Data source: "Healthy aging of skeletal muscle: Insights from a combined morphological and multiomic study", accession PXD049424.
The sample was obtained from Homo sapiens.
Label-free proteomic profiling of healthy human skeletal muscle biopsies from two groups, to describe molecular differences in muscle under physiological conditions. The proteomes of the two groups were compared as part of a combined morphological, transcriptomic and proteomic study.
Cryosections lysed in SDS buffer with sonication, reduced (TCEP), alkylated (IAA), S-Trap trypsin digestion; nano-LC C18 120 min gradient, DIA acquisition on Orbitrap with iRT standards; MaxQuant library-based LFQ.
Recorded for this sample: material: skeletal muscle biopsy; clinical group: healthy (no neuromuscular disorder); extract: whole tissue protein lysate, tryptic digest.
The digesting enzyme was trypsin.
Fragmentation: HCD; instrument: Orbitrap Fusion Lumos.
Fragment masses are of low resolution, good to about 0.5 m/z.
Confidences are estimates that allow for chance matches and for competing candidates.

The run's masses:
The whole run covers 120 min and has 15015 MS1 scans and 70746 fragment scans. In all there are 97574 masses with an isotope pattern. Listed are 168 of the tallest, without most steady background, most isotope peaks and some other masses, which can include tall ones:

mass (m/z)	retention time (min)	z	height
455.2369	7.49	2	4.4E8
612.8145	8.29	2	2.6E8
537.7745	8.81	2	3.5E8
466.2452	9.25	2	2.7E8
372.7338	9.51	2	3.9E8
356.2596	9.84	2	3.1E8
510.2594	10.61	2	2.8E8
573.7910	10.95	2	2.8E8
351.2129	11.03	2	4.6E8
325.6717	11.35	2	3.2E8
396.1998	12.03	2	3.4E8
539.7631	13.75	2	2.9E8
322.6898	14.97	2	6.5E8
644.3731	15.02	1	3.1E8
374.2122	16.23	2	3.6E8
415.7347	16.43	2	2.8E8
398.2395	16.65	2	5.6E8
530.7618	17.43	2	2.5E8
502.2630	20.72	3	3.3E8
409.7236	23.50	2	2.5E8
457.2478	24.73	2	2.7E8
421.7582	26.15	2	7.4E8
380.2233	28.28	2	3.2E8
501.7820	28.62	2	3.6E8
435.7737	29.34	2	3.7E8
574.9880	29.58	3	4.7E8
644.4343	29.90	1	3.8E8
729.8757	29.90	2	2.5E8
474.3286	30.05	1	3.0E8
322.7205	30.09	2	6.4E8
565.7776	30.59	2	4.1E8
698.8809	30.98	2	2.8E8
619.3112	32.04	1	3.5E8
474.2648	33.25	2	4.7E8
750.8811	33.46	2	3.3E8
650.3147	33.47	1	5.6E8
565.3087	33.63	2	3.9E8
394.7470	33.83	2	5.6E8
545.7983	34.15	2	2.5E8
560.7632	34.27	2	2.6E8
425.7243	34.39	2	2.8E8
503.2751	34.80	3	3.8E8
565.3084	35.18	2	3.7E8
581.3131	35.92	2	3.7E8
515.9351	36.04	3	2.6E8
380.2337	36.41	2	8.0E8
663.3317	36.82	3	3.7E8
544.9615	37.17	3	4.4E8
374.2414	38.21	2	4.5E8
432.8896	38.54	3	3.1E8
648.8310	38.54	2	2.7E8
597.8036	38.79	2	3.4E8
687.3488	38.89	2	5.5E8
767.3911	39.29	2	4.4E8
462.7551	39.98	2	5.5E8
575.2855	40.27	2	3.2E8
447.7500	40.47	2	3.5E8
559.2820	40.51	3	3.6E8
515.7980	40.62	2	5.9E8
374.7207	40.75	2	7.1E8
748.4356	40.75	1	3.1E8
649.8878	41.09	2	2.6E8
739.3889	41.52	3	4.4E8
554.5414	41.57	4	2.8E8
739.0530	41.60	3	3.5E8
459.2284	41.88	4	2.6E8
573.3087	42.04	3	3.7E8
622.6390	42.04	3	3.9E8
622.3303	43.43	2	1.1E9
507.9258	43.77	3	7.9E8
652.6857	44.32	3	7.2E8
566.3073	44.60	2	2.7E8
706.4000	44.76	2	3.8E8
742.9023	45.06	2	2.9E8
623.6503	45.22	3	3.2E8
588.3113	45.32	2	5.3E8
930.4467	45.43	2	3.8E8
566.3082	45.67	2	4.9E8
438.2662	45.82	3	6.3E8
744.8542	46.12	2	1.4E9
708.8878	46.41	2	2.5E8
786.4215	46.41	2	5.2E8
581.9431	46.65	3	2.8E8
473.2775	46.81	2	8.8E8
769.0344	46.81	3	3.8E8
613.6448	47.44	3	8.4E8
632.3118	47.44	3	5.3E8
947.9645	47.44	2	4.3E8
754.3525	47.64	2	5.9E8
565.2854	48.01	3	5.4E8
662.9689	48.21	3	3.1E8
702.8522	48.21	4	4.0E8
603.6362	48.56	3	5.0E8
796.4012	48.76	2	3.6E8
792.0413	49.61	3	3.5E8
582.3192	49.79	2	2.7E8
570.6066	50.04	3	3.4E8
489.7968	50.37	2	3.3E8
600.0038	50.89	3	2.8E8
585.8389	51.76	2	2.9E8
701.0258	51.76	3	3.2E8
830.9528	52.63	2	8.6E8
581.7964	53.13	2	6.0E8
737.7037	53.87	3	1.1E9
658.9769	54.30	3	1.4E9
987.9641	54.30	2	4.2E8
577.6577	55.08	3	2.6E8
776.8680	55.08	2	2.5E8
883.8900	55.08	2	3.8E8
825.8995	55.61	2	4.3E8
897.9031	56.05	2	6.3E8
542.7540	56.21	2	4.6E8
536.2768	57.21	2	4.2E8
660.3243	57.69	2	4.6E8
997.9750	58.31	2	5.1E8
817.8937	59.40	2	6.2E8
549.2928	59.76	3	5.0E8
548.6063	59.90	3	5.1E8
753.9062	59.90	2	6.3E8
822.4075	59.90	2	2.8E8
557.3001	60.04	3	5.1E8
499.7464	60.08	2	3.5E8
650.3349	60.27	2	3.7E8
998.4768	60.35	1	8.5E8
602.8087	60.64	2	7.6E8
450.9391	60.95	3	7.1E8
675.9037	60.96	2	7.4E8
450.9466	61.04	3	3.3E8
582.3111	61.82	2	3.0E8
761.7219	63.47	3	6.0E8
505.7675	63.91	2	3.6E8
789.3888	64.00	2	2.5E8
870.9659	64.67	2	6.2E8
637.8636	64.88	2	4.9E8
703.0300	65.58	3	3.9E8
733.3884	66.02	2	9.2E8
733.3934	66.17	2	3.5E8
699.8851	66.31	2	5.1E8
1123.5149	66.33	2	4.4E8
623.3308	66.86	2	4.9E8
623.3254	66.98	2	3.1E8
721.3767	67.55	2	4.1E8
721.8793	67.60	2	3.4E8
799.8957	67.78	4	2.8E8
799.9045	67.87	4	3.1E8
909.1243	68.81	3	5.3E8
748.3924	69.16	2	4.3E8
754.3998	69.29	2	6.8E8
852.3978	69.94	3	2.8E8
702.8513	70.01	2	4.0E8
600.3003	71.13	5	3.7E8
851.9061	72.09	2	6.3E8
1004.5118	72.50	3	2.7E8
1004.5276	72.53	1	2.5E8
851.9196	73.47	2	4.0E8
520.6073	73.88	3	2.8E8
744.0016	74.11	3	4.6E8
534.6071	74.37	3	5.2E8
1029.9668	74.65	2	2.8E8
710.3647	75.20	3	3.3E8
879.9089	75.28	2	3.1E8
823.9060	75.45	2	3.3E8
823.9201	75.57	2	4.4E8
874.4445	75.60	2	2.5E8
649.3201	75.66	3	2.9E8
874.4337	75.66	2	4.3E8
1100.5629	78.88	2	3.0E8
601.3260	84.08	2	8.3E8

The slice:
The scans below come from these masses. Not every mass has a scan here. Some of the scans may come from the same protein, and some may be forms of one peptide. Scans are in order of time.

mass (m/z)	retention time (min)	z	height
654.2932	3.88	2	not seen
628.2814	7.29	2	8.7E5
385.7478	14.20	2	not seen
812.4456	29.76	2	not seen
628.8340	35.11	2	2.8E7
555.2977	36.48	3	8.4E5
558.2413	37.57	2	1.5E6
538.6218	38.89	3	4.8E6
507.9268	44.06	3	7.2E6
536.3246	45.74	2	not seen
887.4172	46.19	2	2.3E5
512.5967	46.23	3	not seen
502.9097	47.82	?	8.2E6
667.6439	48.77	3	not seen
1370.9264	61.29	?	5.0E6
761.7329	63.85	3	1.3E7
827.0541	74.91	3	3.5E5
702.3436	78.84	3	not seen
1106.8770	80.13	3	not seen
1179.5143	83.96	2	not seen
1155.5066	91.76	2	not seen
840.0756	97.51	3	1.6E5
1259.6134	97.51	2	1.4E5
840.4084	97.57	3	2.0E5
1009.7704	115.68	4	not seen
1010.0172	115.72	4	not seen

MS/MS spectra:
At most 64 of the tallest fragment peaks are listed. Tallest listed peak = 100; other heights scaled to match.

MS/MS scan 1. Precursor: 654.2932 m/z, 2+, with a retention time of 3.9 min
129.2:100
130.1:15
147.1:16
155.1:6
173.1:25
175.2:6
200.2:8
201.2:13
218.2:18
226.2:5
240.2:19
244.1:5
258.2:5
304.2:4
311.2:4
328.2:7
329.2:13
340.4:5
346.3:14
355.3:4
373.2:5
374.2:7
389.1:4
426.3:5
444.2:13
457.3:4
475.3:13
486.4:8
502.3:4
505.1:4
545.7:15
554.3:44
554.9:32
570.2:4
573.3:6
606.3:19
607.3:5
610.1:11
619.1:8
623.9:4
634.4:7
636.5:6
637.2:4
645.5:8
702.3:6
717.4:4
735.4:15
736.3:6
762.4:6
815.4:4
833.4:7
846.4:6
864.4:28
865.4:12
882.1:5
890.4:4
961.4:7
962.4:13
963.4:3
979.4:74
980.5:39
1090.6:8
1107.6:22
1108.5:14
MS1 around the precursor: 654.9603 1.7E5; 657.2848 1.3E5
Assigned peaks: y1-H2O 129.2 | y1 147.1 | a2 173.1 | y2-H2O 200.2 | b2 201.2 | y2 218.2 | b3-H2O 311.2 | y3-H2O 328.2 | b3 329.2 | y3 346.3 | b4-H2O 426.3 | b4 444.2 | y4-H2O 457.3 | y4 475.3 | y9^2+ 554.3 | b5 573.3 | y5 606.3 | y5 M+1 607.3 | y10^2+ 619.1 | prec-H2O^2+ 645.5 | b6 702.3 | y6-H2O 717.4 | y6 735.4 | y6 M+1 736.3 | b7-H2O 815.4 | b7 833.4 | y7-H2O 846.4 | y7 864.4 | y7 M+1 865.4 | y8-H2O 961.4 | b8 962.4 | b8 M+1 963.4 | y8 979.4 | y8 M+1 980.5 | y9 1107.6 | y9 M+1 1108.5
Ranked matches:
#1 AEKDEEMEQAK	99%
Protein: Myosin-7 (MYH7, P12883) (or a close relative)

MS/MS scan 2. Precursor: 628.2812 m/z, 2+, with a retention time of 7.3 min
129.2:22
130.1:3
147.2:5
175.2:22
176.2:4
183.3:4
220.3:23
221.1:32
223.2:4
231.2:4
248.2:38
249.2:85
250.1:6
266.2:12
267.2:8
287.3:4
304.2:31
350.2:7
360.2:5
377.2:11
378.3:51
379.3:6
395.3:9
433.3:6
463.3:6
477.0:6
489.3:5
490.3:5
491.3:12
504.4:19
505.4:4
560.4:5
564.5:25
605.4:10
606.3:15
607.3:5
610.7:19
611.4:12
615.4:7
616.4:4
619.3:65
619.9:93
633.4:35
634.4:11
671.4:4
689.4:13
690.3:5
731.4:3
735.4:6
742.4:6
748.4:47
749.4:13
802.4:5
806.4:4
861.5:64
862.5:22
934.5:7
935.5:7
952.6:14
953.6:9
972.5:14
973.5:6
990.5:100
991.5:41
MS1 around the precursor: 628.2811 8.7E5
Assigned peaks: y1 175.2 | b2-H2O 248.2 | b2-NH3 249.2 | b2 266.2 | y2-NH3 287.3 | y2 304.2 | b3-H2O 377.2 | b3-NH3 378.3 | b3-NH3 M+1 379.3 | b3 395.3 | y3 433.3 | b4-NH3 491.3 | y4 504.4 | y4 M+1 505.4 | y9^2+ 564.5 | b5-H2O 605.4 | b5-NH3 606.3 | b5-NH3 M+1 607.3 | y5-H2O 615.4 | prec-H2O^2+ 619.3 | y5 633.4 | y5 M+1 634.4 | y6-NH3 731.4 | b6-NH3 735.4 | y6 748.4 | y6 M+1 749.4 | b7-NH3 806.4 | y7 861.5 | y7 M+1 862.5 | b8-H2O 934.5 | b8 952.6 | b8 M+1 953.6 | y8-H2O 972.5 | y8 990.5 | y8 M+1 991.5
Ranked matches:
#1 QHELDEAEER	99%
Protein: Myosin-7 (MYH7, P12883) (or a close relative)

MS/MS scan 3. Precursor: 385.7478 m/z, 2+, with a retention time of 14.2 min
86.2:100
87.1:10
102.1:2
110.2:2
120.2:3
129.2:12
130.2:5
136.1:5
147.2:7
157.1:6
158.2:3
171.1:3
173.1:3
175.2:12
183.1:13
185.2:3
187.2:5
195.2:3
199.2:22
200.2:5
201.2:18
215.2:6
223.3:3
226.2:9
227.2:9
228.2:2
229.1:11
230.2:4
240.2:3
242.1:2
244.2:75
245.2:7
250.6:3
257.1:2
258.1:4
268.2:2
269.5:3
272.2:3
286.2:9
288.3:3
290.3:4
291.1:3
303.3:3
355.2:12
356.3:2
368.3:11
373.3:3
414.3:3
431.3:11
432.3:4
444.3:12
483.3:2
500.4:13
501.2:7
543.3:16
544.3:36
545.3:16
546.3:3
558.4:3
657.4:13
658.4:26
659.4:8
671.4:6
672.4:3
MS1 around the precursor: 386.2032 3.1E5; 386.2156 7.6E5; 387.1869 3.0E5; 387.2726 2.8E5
Assigned peaks: none
Ranked matches: no reliable match

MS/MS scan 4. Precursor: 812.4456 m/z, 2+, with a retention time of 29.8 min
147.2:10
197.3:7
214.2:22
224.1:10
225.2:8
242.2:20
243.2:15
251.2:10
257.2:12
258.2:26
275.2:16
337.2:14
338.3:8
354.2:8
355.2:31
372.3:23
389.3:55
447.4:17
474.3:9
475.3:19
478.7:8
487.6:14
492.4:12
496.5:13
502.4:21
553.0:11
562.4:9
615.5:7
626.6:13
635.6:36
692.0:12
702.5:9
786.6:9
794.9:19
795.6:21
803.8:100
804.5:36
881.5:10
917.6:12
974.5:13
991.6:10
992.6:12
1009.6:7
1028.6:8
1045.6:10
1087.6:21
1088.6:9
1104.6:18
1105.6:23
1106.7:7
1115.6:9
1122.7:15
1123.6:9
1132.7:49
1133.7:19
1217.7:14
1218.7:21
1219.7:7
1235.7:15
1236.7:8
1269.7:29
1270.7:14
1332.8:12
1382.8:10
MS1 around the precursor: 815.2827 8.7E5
Assigned peaks: y1 147.2 | a2 214.2 | b2-H2O 224.1 | b2 242.2 | y2-H2O 257.2 | y2-NH3 258.2 | y2 275.2 | b3-H2O 337.2 | b3 355.2 | y3-NH3 372.3 | y3 389.3 | b4-H2O 474.3 | b4-NH3 475.3 | b4 492.4 | y4 502.4 | b5-NH3 562.4 | y5 615.5 | y11^2+ 635.6 | y12^2+ 692.0 | y6 702.5 | prec-H2O^2+ 803.8 | y8 917.6 | b9-H2O 991.6 | b9-NH3 992.6 | b9 1009.6 | y9-NH3 1028.6 | y9 1045.6 | b10-H2O 1104.6 | b10-NH3 1105.6 | b10-NH3 M+1 1106.7 | y10-NH3 1115.6 | b10 1122.7 | b10 M+1 1123.6 | y10 1132.7 | y10 M+1 1133.7 | b11-H2O 1217.7 | b11-NH3 1218.7 | b11-NH3 M+1 1219.7 | b11 1235.7 | b11 M+1 1236.7 | y11 1269.7 | y11 M+1 1270.7 | b12-NH3 1332.8 | y12 1382.8
Ranked matches:
#1 QLLHSQNTSLINQK	99%
Protein: Myosin-7 (MYH7, P12883) (or a close relative)

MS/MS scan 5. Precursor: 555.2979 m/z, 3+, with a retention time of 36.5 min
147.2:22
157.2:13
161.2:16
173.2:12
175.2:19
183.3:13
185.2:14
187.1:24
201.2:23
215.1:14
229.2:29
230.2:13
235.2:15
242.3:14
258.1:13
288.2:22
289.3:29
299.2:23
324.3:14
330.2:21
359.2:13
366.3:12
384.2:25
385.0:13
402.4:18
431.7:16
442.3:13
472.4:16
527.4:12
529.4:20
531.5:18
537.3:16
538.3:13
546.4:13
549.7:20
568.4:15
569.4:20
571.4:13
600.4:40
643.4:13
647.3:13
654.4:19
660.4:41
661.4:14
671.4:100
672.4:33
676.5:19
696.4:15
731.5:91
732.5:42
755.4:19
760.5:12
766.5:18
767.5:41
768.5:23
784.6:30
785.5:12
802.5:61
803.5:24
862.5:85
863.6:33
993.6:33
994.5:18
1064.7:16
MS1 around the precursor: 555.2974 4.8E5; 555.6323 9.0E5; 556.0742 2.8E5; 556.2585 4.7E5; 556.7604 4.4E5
Assigned peaks: y1 147.2 | b3^2+ 157.2 | y2 289.3 | y6^2+ 366.3 | y3 402.4 | y7^2+ 431.7 | b5 529.4 | y4 531.5 | y10^2+ 568.4 | b6 600.4 | y5 660.4 | y5 M+1 661.4 | b7 671.4 | b7 M+1 672.4 | y12^2+ 676.5 | y6 731.5 | y6 M+1 732.5 | b8 802.5 | b8 M+1 803.5 | y7 862.5 | y7 M+1 863.6 | y8 993.6 | y8 M+1 994.5 | y9 1064.7
Ranked matches:
#1 KAITDAAMMAEELK[Methyl]K	80%
#2 KAITDAAMMAEELKK[Methyl]	10%
Protein: Myosin-7 (MYH7, P12883) (or a close relative)

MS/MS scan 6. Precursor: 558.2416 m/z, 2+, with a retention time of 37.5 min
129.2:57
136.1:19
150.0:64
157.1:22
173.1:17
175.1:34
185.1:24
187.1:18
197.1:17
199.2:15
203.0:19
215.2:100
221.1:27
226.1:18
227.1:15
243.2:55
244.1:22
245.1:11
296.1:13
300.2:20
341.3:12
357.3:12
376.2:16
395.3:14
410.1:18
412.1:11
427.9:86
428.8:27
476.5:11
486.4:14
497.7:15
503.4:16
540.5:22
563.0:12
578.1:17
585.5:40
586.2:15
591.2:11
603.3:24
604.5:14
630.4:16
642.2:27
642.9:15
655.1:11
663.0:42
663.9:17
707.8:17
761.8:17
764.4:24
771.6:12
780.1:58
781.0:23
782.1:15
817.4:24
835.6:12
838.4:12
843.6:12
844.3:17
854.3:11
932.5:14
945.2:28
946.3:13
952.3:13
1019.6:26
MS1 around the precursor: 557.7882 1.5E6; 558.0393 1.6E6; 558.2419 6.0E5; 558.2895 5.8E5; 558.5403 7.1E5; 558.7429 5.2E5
Assigned peaks: none
Ranked matches: not identified

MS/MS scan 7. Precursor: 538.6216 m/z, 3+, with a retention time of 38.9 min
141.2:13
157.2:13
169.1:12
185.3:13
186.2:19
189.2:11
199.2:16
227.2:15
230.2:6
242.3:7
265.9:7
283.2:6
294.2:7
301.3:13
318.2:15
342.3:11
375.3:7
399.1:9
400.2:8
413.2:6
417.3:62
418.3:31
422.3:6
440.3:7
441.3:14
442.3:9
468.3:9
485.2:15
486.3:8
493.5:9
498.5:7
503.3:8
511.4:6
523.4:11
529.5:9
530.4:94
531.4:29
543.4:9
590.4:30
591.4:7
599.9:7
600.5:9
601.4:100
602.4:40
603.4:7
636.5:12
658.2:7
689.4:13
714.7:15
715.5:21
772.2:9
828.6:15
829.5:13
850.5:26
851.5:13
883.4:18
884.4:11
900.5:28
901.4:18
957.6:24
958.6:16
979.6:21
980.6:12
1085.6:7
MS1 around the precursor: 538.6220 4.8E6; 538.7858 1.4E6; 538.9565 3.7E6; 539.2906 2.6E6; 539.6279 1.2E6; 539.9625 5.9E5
Assigned peaks: b2-NH3 169.1 | b2 186.2 | y1 189.2 | y4^2+ 265.9 | b3-H2O 283.2 | b3 or y5^2+ 301.3 | y2 318.2 | y3 417.3 | b9-H2O^2+ 498.5 | b5-H2O 511.4 | y4 530.4 | y4 M+1 531.4 | b11-H2O^2+ 590.4 | y5 601.4 | y5 M+1 602.4 | y13^2+ 772.2 | y7 828.6 | b8 900.5 | b8 M+1 901.4 | y8 957.6 | y8 M+1 958.6 | y9 1085.6
Ranked matches:
#1 ANDDLKENIAIVER[Methyl]	75%
#2 ANDDLKENIAIVE[Methyl]R	15%
Protein: Myosin-7 (MYH7, P12883) (or a close relative)

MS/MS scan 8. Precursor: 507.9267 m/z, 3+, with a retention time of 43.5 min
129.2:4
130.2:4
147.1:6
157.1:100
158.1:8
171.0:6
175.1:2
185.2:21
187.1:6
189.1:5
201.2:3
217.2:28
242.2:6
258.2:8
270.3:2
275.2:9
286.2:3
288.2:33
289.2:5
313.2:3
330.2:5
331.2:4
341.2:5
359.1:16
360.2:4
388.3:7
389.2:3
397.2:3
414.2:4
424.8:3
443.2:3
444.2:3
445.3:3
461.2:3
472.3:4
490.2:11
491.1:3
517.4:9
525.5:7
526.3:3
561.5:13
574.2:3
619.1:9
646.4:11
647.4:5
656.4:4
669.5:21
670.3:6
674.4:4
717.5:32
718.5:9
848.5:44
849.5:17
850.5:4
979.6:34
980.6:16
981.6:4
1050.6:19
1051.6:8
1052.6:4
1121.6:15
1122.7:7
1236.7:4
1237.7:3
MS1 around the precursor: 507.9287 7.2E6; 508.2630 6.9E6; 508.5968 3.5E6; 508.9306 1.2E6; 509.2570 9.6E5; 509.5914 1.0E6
Assigned peaks: y1 147.1 | a2 157.1 | b2 185.2 | y2 275.2 | b3 286.2 | y6^2+ 359.1 | y3 388.3 | y7^2+ 424.8 | b5 472.3 | y8^2+ 490.2 | y4 517.4 | y10^2+ 561.5 | y11^2+ 619.1 | y5 646.4 | y5 M+1 647.4 | b7-H2O 656.4 | y12^2+ 669.5 | b7 674.4 | y6 717.5 | y6 M+1 718.5 | y7 848.5 | y7 M+1 849.5 | y8 979.6 | y8 M+1 980.6 | y9 1050.6 | y9 M+1 1051.6 | y10 1121.6 | y10 M+1 1122.7 | y11 1236.7 | y11 M+1 1237.7
Ranked matches:
#1 AITDAAMMAEELKK	99%
Protein: Myosin-7 (MYH7, P12883) (or a close relative)

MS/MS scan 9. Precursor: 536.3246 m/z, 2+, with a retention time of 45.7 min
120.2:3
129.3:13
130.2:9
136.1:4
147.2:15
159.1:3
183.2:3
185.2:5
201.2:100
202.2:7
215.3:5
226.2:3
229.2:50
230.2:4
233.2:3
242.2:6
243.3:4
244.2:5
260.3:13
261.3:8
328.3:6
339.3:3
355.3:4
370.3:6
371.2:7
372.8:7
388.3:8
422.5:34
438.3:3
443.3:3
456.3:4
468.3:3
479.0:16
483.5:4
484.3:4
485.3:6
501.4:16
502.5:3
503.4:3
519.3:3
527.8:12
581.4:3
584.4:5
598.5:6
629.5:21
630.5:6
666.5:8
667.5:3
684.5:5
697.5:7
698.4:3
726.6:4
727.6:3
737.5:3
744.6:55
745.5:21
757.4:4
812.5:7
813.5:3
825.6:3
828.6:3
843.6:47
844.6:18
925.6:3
Assigned peaks: y1-H2O 129.3 | y1 147.2 | a2 201.2 | b2 229.2 | y2-H2O 242.2 | y2 260.3 | b3 328.3 | y3-H2O 370.3 | y6^2+ 372.8 | y3 388.3 | y7^2+ 422.5 | b4 443.3 | y8^2+ 479.0 | y4-NH3 484.3 | y4 501.4 | y4 M+1 502.5 | y5 629.5 | y5 M+1 630.5 | b6-H2O 666.5 | b6 684.5 | y6-H2O 726.6 | y6 744.6 | y6 M+1 745.5 | b7 812.5 | b7 M+1 813.5 | y7-H2O 825.6 | y7 843.6 | y7 M+1 844.6 | b8 925.6
Ranked matches:
#1 DLVDKLQLK	99%
Protein: Myosin-7 (MYH7, P12883) (or a close relative)

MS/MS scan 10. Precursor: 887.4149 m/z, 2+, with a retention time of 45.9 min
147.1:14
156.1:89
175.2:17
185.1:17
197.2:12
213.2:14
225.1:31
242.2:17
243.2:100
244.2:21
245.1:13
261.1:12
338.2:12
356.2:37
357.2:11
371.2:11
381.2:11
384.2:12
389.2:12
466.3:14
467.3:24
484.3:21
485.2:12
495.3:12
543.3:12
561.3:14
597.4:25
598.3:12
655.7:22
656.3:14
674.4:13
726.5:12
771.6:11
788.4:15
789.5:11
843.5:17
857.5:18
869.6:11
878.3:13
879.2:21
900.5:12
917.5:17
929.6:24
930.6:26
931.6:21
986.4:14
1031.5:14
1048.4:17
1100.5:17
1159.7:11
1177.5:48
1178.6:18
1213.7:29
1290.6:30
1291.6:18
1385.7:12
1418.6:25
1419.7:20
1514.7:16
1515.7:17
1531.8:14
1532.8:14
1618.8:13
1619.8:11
Assigned peaks: y1 156.1 | y2-H2O 225.1 | b2-H2O 242.2 | y2 243.2 | y3-H2O 338.2 | y3 356.2 | y3 M+1 357.2 | b3-H2O 371.2 | b3 389.2 | y4-H2O 466.3 | y4-NH3 467.3 | y4 484.3 | b5-H2O 543.3 | b5 561.3 | y5 597.4 | y5 M+1 598.3 | b6-H2O 656.3 | b6 674.4 | y6 726.5 | b7 788.4 | y7 857.5 | prec-H2O^2+ 878.3 | b8 917.5 | y8 986.4 | b9-NH3 1031.5 | b9 1048.4 | y9 1100.5 | b10 1177.5 | b10 M+1 1178.6 | y10 1213.7 | b11 1290.6 | b11 M+1 1291.6 | y12 1385.7 | b12 1418.6 | b12 M+1 1419.7 | y13 1514.7 | y13 M+1 1515.7 | b13 1531.8 | b13 M+1 1532.8 | b14 1618.8 | b14 M+1 1619.8
Ranked matches:
#1 KMEGDLNEMEIQLSH	99%
Protein: Myosin-7 (MYH7, P12883) (or a close relative)

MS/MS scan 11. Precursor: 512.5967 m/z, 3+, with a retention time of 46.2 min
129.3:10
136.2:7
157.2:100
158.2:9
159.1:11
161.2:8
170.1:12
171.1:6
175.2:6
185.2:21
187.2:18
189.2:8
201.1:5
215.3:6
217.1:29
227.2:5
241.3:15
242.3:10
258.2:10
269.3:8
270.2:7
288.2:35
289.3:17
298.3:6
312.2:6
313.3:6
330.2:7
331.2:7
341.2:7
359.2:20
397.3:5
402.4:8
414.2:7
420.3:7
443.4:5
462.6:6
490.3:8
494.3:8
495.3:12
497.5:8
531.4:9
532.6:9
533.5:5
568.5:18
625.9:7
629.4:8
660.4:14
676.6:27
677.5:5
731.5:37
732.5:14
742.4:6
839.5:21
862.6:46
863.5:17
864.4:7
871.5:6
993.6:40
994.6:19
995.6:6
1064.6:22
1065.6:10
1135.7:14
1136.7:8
Against scan 8, the neutral mass is about 14.01 Da heavier. Shared peaks include that scan's b2. Moved by the same mass: that scan's y2 to 289.3, y3 to 402.4, y4 to 531.4, y5 to 660.4, y6 to 731.5.
Assigned peaks: a2 157.2 | b2 185.2 | a3 258.2 | y7^3+ 288.2 | y2 289.3 | y3 402.4 | b10-H2O^2+ 494.3 | y8^2+ 497.5 | y4 531.4 | y10^2+ 568.5 | y11^2+ 625.9 | y5 660.4 | y12^2+ 676.6 | y6 731.5 | y6 M+1 732.5 | y7 862.6 | y7 M+1 863.5 | y8 993.6 | y8 M+1 994.6 | y9 1064.6 | y9 M+1 1065.6 | y10 1135.7 | y10 M+1 1136.7
Ranked matches:
#1 AITDAAMMAEELK[Methyl]K	75%
#2 AITDAAMMAEELKK[Methyl]	10%
Protein: Myosin-7 (MYH7, P12883) (or a close relative)

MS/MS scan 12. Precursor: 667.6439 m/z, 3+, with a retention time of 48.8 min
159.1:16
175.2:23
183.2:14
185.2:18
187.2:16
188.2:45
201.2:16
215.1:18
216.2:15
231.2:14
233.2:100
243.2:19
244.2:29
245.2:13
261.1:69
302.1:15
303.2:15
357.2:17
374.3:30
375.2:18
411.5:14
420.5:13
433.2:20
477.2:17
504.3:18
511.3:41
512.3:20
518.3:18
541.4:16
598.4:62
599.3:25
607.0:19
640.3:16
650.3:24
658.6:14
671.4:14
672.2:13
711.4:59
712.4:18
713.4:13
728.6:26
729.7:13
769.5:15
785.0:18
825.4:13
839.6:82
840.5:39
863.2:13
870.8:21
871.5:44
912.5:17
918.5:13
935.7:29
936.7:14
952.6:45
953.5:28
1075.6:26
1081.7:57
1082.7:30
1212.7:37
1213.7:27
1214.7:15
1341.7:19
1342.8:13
Assigned peaks: a2 233.2 | b2-H2O 243.2 | b2 261.1 | y2 303.2 | y3 374.3 | y7^2+ 420.5 | b4 433.2 | y8^2+ 477.2 | y4 511.3 | y9^2+ 541.4 | y5 598.4 | y5 M+1 599.3 | y10^2+ 607.0 | y11^2+ 671.4 | y6 711.4 | y6 M+1 712.4 | y12^2+ 728.6 | y13^2+ 785.0 | y7 839.6 | y7 M+1 840.5 | y16^2+ 935.7 | y8 952.6 | y8 M+1 953.5 | y9 1081.7 | y9 M+1 1082.7 | y10 1212.7 | y10 M+1 1213.7 | y11 1341.7 | y11 M+1 1342.8
Ranked matches:
#1 MEGDLNEMEIQLSHANR[Methyl]	70%
Protein: Myosin-7 (MYH7, P12883) (or a close relative), if the peptide is right

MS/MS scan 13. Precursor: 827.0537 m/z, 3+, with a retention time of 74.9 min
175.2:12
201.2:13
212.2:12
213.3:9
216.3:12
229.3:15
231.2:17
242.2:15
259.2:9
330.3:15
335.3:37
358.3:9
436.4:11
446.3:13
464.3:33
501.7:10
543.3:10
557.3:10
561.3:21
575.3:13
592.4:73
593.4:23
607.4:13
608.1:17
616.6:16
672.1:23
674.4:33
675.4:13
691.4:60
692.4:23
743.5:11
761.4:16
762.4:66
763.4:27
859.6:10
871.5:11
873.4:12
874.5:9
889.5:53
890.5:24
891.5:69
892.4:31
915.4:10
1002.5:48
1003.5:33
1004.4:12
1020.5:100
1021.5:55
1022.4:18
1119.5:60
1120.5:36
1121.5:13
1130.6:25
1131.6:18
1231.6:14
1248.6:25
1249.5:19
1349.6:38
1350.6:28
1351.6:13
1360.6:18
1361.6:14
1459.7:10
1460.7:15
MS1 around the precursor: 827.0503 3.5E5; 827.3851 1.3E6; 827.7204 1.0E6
Assigned peaks: y1 175.2 | b2-H2O 242.2 | y2 335.3 | b3-NH3 358.3 | b4 446.3 | y3 464.3 | b5-H2O 543.3 | b5 561.3 | y4-NH3 575.3 | y4 592.4 | y4 M+1 593.4 | b11-H2O^2+ 607.4 | b11^2+ 616.6 | b6 674.4 | y5 691.4 | y5 M+1 692.4 | b7-H2O 743.5 | b7 761.4 | y6 762.4 | y6 M+1 763.4 | b15^2+ 859.6 | b8-H2O 871.5 | y7-H2O 873.4 | b8 889.5 | b8 M+1 890.5 | y7 891.5 | y7 M+1 892.4 | b9 1002.5 | b9 M+1 1003.5 | y8 1020.5 | y8 M+1 1021.5 | y9 1119.5 | y9 M+1 1120.5 | b10 1130.6 | b10 M+1 1131.6 | y10-NH3 or b11 1231.6 | y10 1248.6 | y10 M+1 1249.5 | y11 1349.6 | y11 M+1 1350.6 | b12 1360.6 | b12 M+1 1361.6 | y12-H2O or b13 1459.7 | y12-NH3 1460.7
Ranked matches:
#1 KMDADLSQLQTEVEEAVQEC[Carbamidomethyl]R	99%
Protein: Myosin-7 (MYH7, P12883)

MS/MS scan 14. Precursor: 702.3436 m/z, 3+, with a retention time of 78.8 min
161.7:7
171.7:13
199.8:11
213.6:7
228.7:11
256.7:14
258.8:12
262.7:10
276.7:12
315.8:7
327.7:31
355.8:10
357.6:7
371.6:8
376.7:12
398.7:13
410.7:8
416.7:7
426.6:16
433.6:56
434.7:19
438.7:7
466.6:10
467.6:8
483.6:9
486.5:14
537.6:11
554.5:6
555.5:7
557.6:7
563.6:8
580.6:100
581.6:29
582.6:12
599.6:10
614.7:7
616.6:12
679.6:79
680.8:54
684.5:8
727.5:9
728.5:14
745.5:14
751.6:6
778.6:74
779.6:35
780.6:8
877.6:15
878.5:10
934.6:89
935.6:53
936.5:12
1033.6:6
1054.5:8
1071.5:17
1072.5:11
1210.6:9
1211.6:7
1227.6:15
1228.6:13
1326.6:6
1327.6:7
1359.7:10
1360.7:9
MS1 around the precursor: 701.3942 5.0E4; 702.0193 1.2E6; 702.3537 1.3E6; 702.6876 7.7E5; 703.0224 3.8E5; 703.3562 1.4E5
Assigned peaks: y4 433.6 | y4 M+1 434.7 | y5 580.6 | y5 M+1 581.6 | b6-NH3 599.6 | b6 616.6 | y6 679.6 | b7-H2O 727.5 | b7-NH3 728.5 | b7 or y14^2+ 745.5 | y7 778.6 | y7 M+1 779.6 | y8 877.6 | y8 M+1 878.5 | y9 934.6 | y9 M+1 935.6 | y10 1033.6 | b13 1327.6
Ranked matches:
#1 GMSLNLEPDN[Deamidated]VGVVVFGNDK	85%
Protein: ATP synthase F(1) complex subunit alpha, mitochondrial (ATP5F1A, P25705)

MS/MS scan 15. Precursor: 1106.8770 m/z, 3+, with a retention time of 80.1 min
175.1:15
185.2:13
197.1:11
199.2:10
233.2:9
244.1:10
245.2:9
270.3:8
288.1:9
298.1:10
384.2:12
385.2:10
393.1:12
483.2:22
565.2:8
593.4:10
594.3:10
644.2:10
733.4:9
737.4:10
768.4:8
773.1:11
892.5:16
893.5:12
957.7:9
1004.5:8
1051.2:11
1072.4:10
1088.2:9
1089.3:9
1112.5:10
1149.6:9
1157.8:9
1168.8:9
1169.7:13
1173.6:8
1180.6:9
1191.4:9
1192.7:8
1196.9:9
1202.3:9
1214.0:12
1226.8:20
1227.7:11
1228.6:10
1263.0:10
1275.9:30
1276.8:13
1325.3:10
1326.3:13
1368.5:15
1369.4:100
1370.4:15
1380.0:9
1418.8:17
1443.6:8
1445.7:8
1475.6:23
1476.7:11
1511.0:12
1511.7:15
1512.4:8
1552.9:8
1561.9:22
Assigned peaks: none
Ranked matches: unknown

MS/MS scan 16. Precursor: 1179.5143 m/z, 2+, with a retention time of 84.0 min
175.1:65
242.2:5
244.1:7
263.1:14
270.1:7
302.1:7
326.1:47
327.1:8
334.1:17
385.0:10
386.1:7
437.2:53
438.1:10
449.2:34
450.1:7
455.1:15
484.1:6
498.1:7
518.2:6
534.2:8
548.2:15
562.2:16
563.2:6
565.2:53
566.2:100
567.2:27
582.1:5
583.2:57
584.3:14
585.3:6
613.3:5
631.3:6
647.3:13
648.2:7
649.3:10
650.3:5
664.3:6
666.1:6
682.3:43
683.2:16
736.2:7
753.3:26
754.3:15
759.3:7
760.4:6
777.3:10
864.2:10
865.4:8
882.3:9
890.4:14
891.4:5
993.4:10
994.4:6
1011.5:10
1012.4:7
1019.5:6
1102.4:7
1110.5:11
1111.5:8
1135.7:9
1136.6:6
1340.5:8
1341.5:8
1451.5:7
Assigned peaks: y1 175.1 | b2 263.1 | y2 326.1 | b3 334.1 | y3-H2O 437.2 | b4 449.2 | b4 M+1 450.1 | y3 455.1 | a5 534.2 | b5 562.2 | b5 M+1 563.2 | y4-H2O 565.2 | y4-NH3 566.2 | y4-NH3 M+1 567.2 | y4 583.2 | y4 M+1 584.3 | b6-H2O 631.3 | b6 649.3 | b6 M+1 650.3 | y5-H2O 664.3 | y5 682.3 | y5 M+1 683.2 | y6-NH3 736.2 | y6 753.3 | y6 M+1 754.3 | b7-H2O 759.3 | b7 777.3 | y7-NH3 865.4 | y7 882.3 | b8 890.4 | b8 M+1 891.4 | y8-H2O 993.4 | y8 1011.5 | y8 M+1 1012.4 | b10-NH3 1102.4 | y9 1110.5 | y9 M+1 1111.5 | y11 1340.5 | y11 M+1 1341.5 | y12-NH3 1451.5
Ranked matches:
#1 M[Oxidation]DADLSQLQTEVEEAVQEC[Trioxidation]R	90%
Protein: Myosin-7 (MYH7, P12883)

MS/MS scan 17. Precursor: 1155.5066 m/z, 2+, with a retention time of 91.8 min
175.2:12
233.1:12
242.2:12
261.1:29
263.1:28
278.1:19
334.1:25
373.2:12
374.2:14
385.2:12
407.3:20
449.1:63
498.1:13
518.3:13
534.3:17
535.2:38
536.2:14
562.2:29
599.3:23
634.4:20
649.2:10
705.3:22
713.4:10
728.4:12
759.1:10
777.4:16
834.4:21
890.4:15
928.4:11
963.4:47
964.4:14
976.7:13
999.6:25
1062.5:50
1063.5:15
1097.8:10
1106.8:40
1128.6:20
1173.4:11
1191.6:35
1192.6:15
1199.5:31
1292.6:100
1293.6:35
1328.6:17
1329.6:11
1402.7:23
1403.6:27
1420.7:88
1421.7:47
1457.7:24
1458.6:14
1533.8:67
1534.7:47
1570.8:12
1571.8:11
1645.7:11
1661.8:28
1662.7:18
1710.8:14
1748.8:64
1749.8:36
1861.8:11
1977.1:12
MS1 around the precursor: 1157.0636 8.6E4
Relative to scan 16, the neutral mass is about 48.02 Da lighter. The peaks in common include scan 16's b2, b3, b4, b5, b6, b7, b8 and y1. Shifted by that mass: scan 16's y2 to 278.1, y3 to 407.3, y4 to 535.2, y5 to 634.4, y6 to 705.3.
Assigned peaks: y1 175.2 | y2-NH3 261.1 | b2 263.1 | y2 278.1 | b3 334.1 | y3 407.3 | b4 449.1 | y4-NH3 518.3 | a5 534.3 | y4 535.2 | y4 M+1 536.2 | b5 562.2 | y5 634.4 | b6 649.2 | y6 705.3 | b7 777.4 | y7 834.4 | b8 890.4 | y8 963.4 | y8 M+1 964.4 | y9 1062.5 | y9 M+1 1063.5 | y10 1191.6 | y10 M+1 1192.6 | y11 1292.6 | y11 M+1 1293.6 | y12-H2O 1402.7 | y12-NH3 1403.6 | y12 1420.7 | y12 M+1 1421.7 | y13 1533.8 | y13 M+1 1534.7 | y14 1661.8 | y14 M+1 1662.7 | y15 1748.8 | y15 M+1 1749.8 | y16 1861.8 | y17 1977.1
Ranked matches:
#1 M[Oxidation]DADLSQLQTEVEEAVQECR	90%
Protein: Myosin-7 (MYH7, P12883)

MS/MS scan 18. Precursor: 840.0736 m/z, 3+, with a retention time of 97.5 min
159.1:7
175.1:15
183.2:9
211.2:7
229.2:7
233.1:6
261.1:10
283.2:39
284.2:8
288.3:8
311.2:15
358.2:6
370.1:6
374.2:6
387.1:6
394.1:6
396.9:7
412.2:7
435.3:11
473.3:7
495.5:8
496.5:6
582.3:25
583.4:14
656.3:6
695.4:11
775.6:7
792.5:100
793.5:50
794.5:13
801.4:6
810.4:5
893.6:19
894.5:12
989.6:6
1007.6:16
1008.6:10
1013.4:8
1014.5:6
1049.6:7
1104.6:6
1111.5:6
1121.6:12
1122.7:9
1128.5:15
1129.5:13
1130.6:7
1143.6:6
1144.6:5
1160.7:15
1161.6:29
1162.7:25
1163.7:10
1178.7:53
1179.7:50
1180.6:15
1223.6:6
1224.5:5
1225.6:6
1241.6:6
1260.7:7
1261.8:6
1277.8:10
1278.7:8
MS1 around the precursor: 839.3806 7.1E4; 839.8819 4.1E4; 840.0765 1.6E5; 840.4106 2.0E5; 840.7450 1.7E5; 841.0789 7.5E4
Assigned peaks: immonium W 159.1 | y1 175.1 | a2 283.2 | y2 288.3 | b2 311.2 | b3-H2O 394.1 | y6^2+ 396.9 | b3 412.2 | y3 435.3 | y4 582.3 | b5 656.3 | y5 695.4 | y6-NH3 775.6 | y6 792.5 | y6 M+1 793.5 | b7-NH3 810.4 | y7 893.6 | y7 M+1 894.5 | y8 1007.6 | y8 M+1 1008.6 | b8 1013.4 | b8 M+1 1014.5 | y9 1121.6 | y9 M+1 1122.7 | b9 1128.5 | b9 M+1 1129.5 | y10-NH3 1161.6 | y10-NH3 M+1 1162.7 | y10 1178.7 | b10-H2O 1223.6 | b10 1241.6 | y11-NH3 1260.7 | y11-NH3 M+1 1261.8 | y11 1277.8 | y11 M+1 1278.7
Ranked matches:
#1 FYTEDGNWDLVGNNTPIFFIR	99%
Protein: Catalase (CAT, P04040)

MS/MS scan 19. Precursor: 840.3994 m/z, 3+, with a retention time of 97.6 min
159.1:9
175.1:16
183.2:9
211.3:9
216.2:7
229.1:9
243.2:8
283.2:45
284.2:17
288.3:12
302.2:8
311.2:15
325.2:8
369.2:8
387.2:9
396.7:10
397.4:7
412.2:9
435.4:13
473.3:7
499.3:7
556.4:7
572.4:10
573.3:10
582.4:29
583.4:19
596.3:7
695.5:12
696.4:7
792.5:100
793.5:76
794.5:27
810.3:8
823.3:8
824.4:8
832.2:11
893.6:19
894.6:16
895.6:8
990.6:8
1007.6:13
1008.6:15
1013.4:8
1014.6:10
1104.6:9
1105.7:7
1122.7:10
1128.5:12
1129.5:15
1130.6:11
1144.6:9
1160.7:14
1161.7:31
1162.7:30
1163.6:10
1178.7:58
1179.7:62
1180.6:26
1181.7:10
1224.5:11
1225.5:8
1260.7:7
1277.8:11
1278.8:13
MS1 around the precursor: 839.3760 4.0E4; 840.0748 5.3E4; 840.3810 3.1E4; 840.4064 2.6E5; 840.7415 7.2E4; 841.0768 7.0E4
Relative to scan 18, the neutral mass is about 0.98 Da heavier. Shared peaks include that scan's y1, y2, y3, y4, y5, y6, y7 and y8.
Assigned peaks: immonium W 159.1 | y1 175.1 | a2 283.2 | y2 288.3 | b2 311.2 | b3 412.2 | y3 435.4 | y4 582.4 | y5 695.5 | y6 792.5 | b7-NH3 810.3 | y7 893.6 | y8 1007.6 | b8 1013.4 | y9-H2O 1104.6 | y9 1122.7 | b9 1128.5 | y10 1179.7 | y10 M+1 1180.6 | b10-NH3 1224.5 | b10-NH3 M+1 1225.5 | y11-H2O 1260.7 | y11 1278.8
Ranked matches:
#1 FYTEDGNWDLVGN[Deamidated]NTPIFFIR	55%
#2 FYTEDGNWDLVGNN[Deamidated]TPIFFIR	40%
Protein: Catalase (CAT, P04040)

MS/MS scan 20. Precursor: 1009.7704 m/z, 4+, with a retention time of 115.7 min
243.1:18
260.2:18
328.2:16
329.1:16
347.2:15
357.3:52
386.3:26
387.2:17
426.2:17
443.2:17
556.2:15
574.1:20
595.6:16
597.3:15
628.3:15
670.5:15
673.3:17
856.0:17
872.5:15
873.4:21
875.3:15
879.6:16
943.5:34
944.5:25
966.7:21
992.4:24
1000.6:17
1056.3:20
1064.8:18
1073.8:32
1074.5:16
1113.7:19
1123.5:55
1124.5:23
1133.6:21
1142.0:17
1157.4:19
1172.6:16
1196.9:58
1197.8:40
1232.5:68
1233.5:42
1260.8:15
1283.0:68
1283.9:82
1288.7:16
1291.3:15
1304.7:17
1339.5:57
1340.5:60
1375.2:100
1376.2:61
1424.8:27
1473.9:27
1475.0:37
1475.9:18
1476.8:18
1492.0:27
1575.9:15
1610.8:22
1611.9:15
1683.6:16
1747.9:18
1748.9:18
Assigned peaks: y2-NH3 243.1 | y2 260.2 | b3 347.2 | y3 357.3 | b4-H2O 386.3 | b5-H2O 443.2 | b6-H2O 556.2 | b6 574.1 | y6-NH3 597.3 | b7 673.3 | y18^2+ 966.7 | y20^2+ 1073.8 | y21^2+ 1123.5 | y10 1133.6 | b12-NH3 1172.6 | y22^2+ 1196.9 | y11 1232.5 | y11 M+1 1233.5 | y24^2+ 1283.0 | b13 1288.7 | y25^2+ 1339.5 | y26^2+ 1375.2 | y14 1473.9 | y28^2+ 1475.0 | y15 1610.8 | y15 M+1 1611.9 | y16 1747.9 | y16 M+1 1748.9
Ranked matches:
#1 SMQGGLVGNDETVALTAFVTIALHHGLAVFQDEGAEPLK	99%
Protein: Complement C4-A (C4A, P0C0L4) (or a close relative)

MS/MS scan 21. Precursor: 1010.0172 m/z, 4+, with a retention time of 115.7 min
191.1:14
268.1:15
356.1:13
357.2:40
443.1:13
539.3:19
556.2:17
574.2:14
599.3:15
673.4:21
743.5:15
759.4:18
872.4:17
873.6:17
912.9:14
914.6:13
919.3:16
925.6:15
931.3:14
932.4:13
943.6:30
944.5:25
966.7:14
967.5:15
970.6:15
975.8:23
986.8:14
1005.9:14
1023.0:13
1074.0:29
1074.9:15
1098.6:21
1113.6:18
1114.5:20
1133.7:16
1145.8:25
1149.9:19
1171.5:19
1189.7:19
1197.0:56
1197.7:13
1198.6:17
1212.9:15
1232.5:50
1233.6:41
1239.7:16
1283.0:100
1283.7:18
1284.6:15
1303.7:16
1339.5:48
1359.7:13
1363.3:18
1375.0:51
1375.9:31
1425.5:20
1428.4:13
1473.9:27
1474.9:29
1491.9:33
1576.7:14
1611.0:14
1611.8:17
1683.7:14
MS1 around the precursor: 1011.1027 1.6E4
Assigned peaks: a2 191.1 | y3 357.2 | b5-H2O 443.1 | y5-H2O 539.3 | b6-H2O 556.2 | b6 574.2 | b7 673.4 | y7 743.5 | y17^2+ or a10 931.3 | y18^2+ 966.7 | y19^2+ 1023.0 | y20^2+ 1074.0 | y10 1133.7 | b12-H2O 1171.5 | b12 1189.7 | y22^2+ 1197.0 | y11 or y23^2+ 1232.5 | y24^2+ 1283.0 | y12 1303.7 | y25^2+ 1339.5 | b14 1359.7 | y26^2+ 1375.0 | y14 1473.9 | y28^2+ 1474.9 | y15 1611.0 | y15 M+1 1611.8
Ranked matches:
#1 SMQGGLVGNDETVALTAFVTIALHHGLAVFQDEGAEPLK isolated at M+1	70%
Protein: Complement C4-A (C4A, P0C0L4) (or a close relative), if the peptide is right

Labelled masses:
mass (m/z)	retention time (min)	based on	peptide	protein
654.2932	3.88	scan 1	AEKDEEMEQAK	MYH7 (or a close relative)
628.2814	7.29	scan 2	QHELDEAEER	MYH7 (or a close relative)
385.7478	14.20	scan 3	unassigned	-
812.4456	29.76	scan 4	QLLHSQNTSLINQK	MYH7 (or a close relative)
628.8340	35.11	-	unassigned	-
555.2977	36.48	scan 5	KAITDAAMMAEELK[Methyl]K (site uncertain)	MYH7 (or a close relative)
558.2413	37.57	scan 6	unassigned	-
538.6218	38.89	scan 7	ANDDLKENIAIVER[Methyl] (site uncertain)	MYH7 (or a close relative)
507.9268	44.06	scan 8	AITDAAMMAEELKK	MYH7 (or a close relative)
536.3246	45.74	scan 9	DLVDKLQLK	MYH7 (or a close relative)
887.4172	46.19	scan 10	KMEGDLNEMEIQLSH	MYH7 (or a close relative)
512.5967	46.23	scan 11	AITDAAMMAEELK[Methyl]K (site uncertain)	MYH7 (or a close relative)
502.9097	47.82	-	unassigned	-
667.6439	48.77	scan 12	MEGDLNEMEIQLSHANR[Methyl] (uncertain)	MYH7 (or a close relative), if the peptide is right
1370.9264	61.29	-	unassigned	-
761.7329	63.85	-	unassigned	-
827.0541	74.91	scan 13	KMDADLSQLQTEVEEAVQEC[Carbamidomethyl]R	MYH7
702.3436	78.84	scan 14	GMSLNLEPDN[Deamidated]VGVVVFGNDK	ATP5F1A
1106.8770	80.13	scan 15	unassigned	-
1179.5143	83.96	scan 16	M[Oxidation]DADLSQLQTEVEEAVQEC[Trioxidation]R	MYH7
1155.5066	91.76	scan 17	M[Oxidation]DADLSQLQTEVEEAVQECR	MYH7
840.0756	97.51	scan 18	FYTEDGNWDLVGNNTPIFFIR	CAT
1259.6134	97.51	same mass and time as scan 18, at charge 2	FYTEDGNWDLVGNNTPIFFIR	CAT
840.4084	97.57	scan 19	FYTEDGNWDLVGN[Deamidated]NTPIFFIR (site uncertain)	CAT
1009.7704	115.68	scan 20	SMQGGLVGNDETVALTAFVTIALHHGLAVFQDEGAEPLK	C4A (or a close relative)
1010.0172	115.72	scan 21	SMQGGLVGNDETVALTAFVTIALHHGLAVFQDEGAEPLK isolated at M+1 (uncertain)	C4A (or a close relative), if the peptide is right

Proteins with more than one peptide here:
- Scans 1, 2, 4, 5, 7, 8, 9, 10, 11, 13, 16 and 17: 10 peptides of Myosin-7 (MYH7, P12883). These scans cover residues 1577-1587, 1617-1631, 1663-1676, 1714-1727, 1729-1749, 1757-1771, 1866-1874 and 1900-1909 of its 1935 residues. 8 of the peptides could also come from a close relative. Scan 12 may belong here too.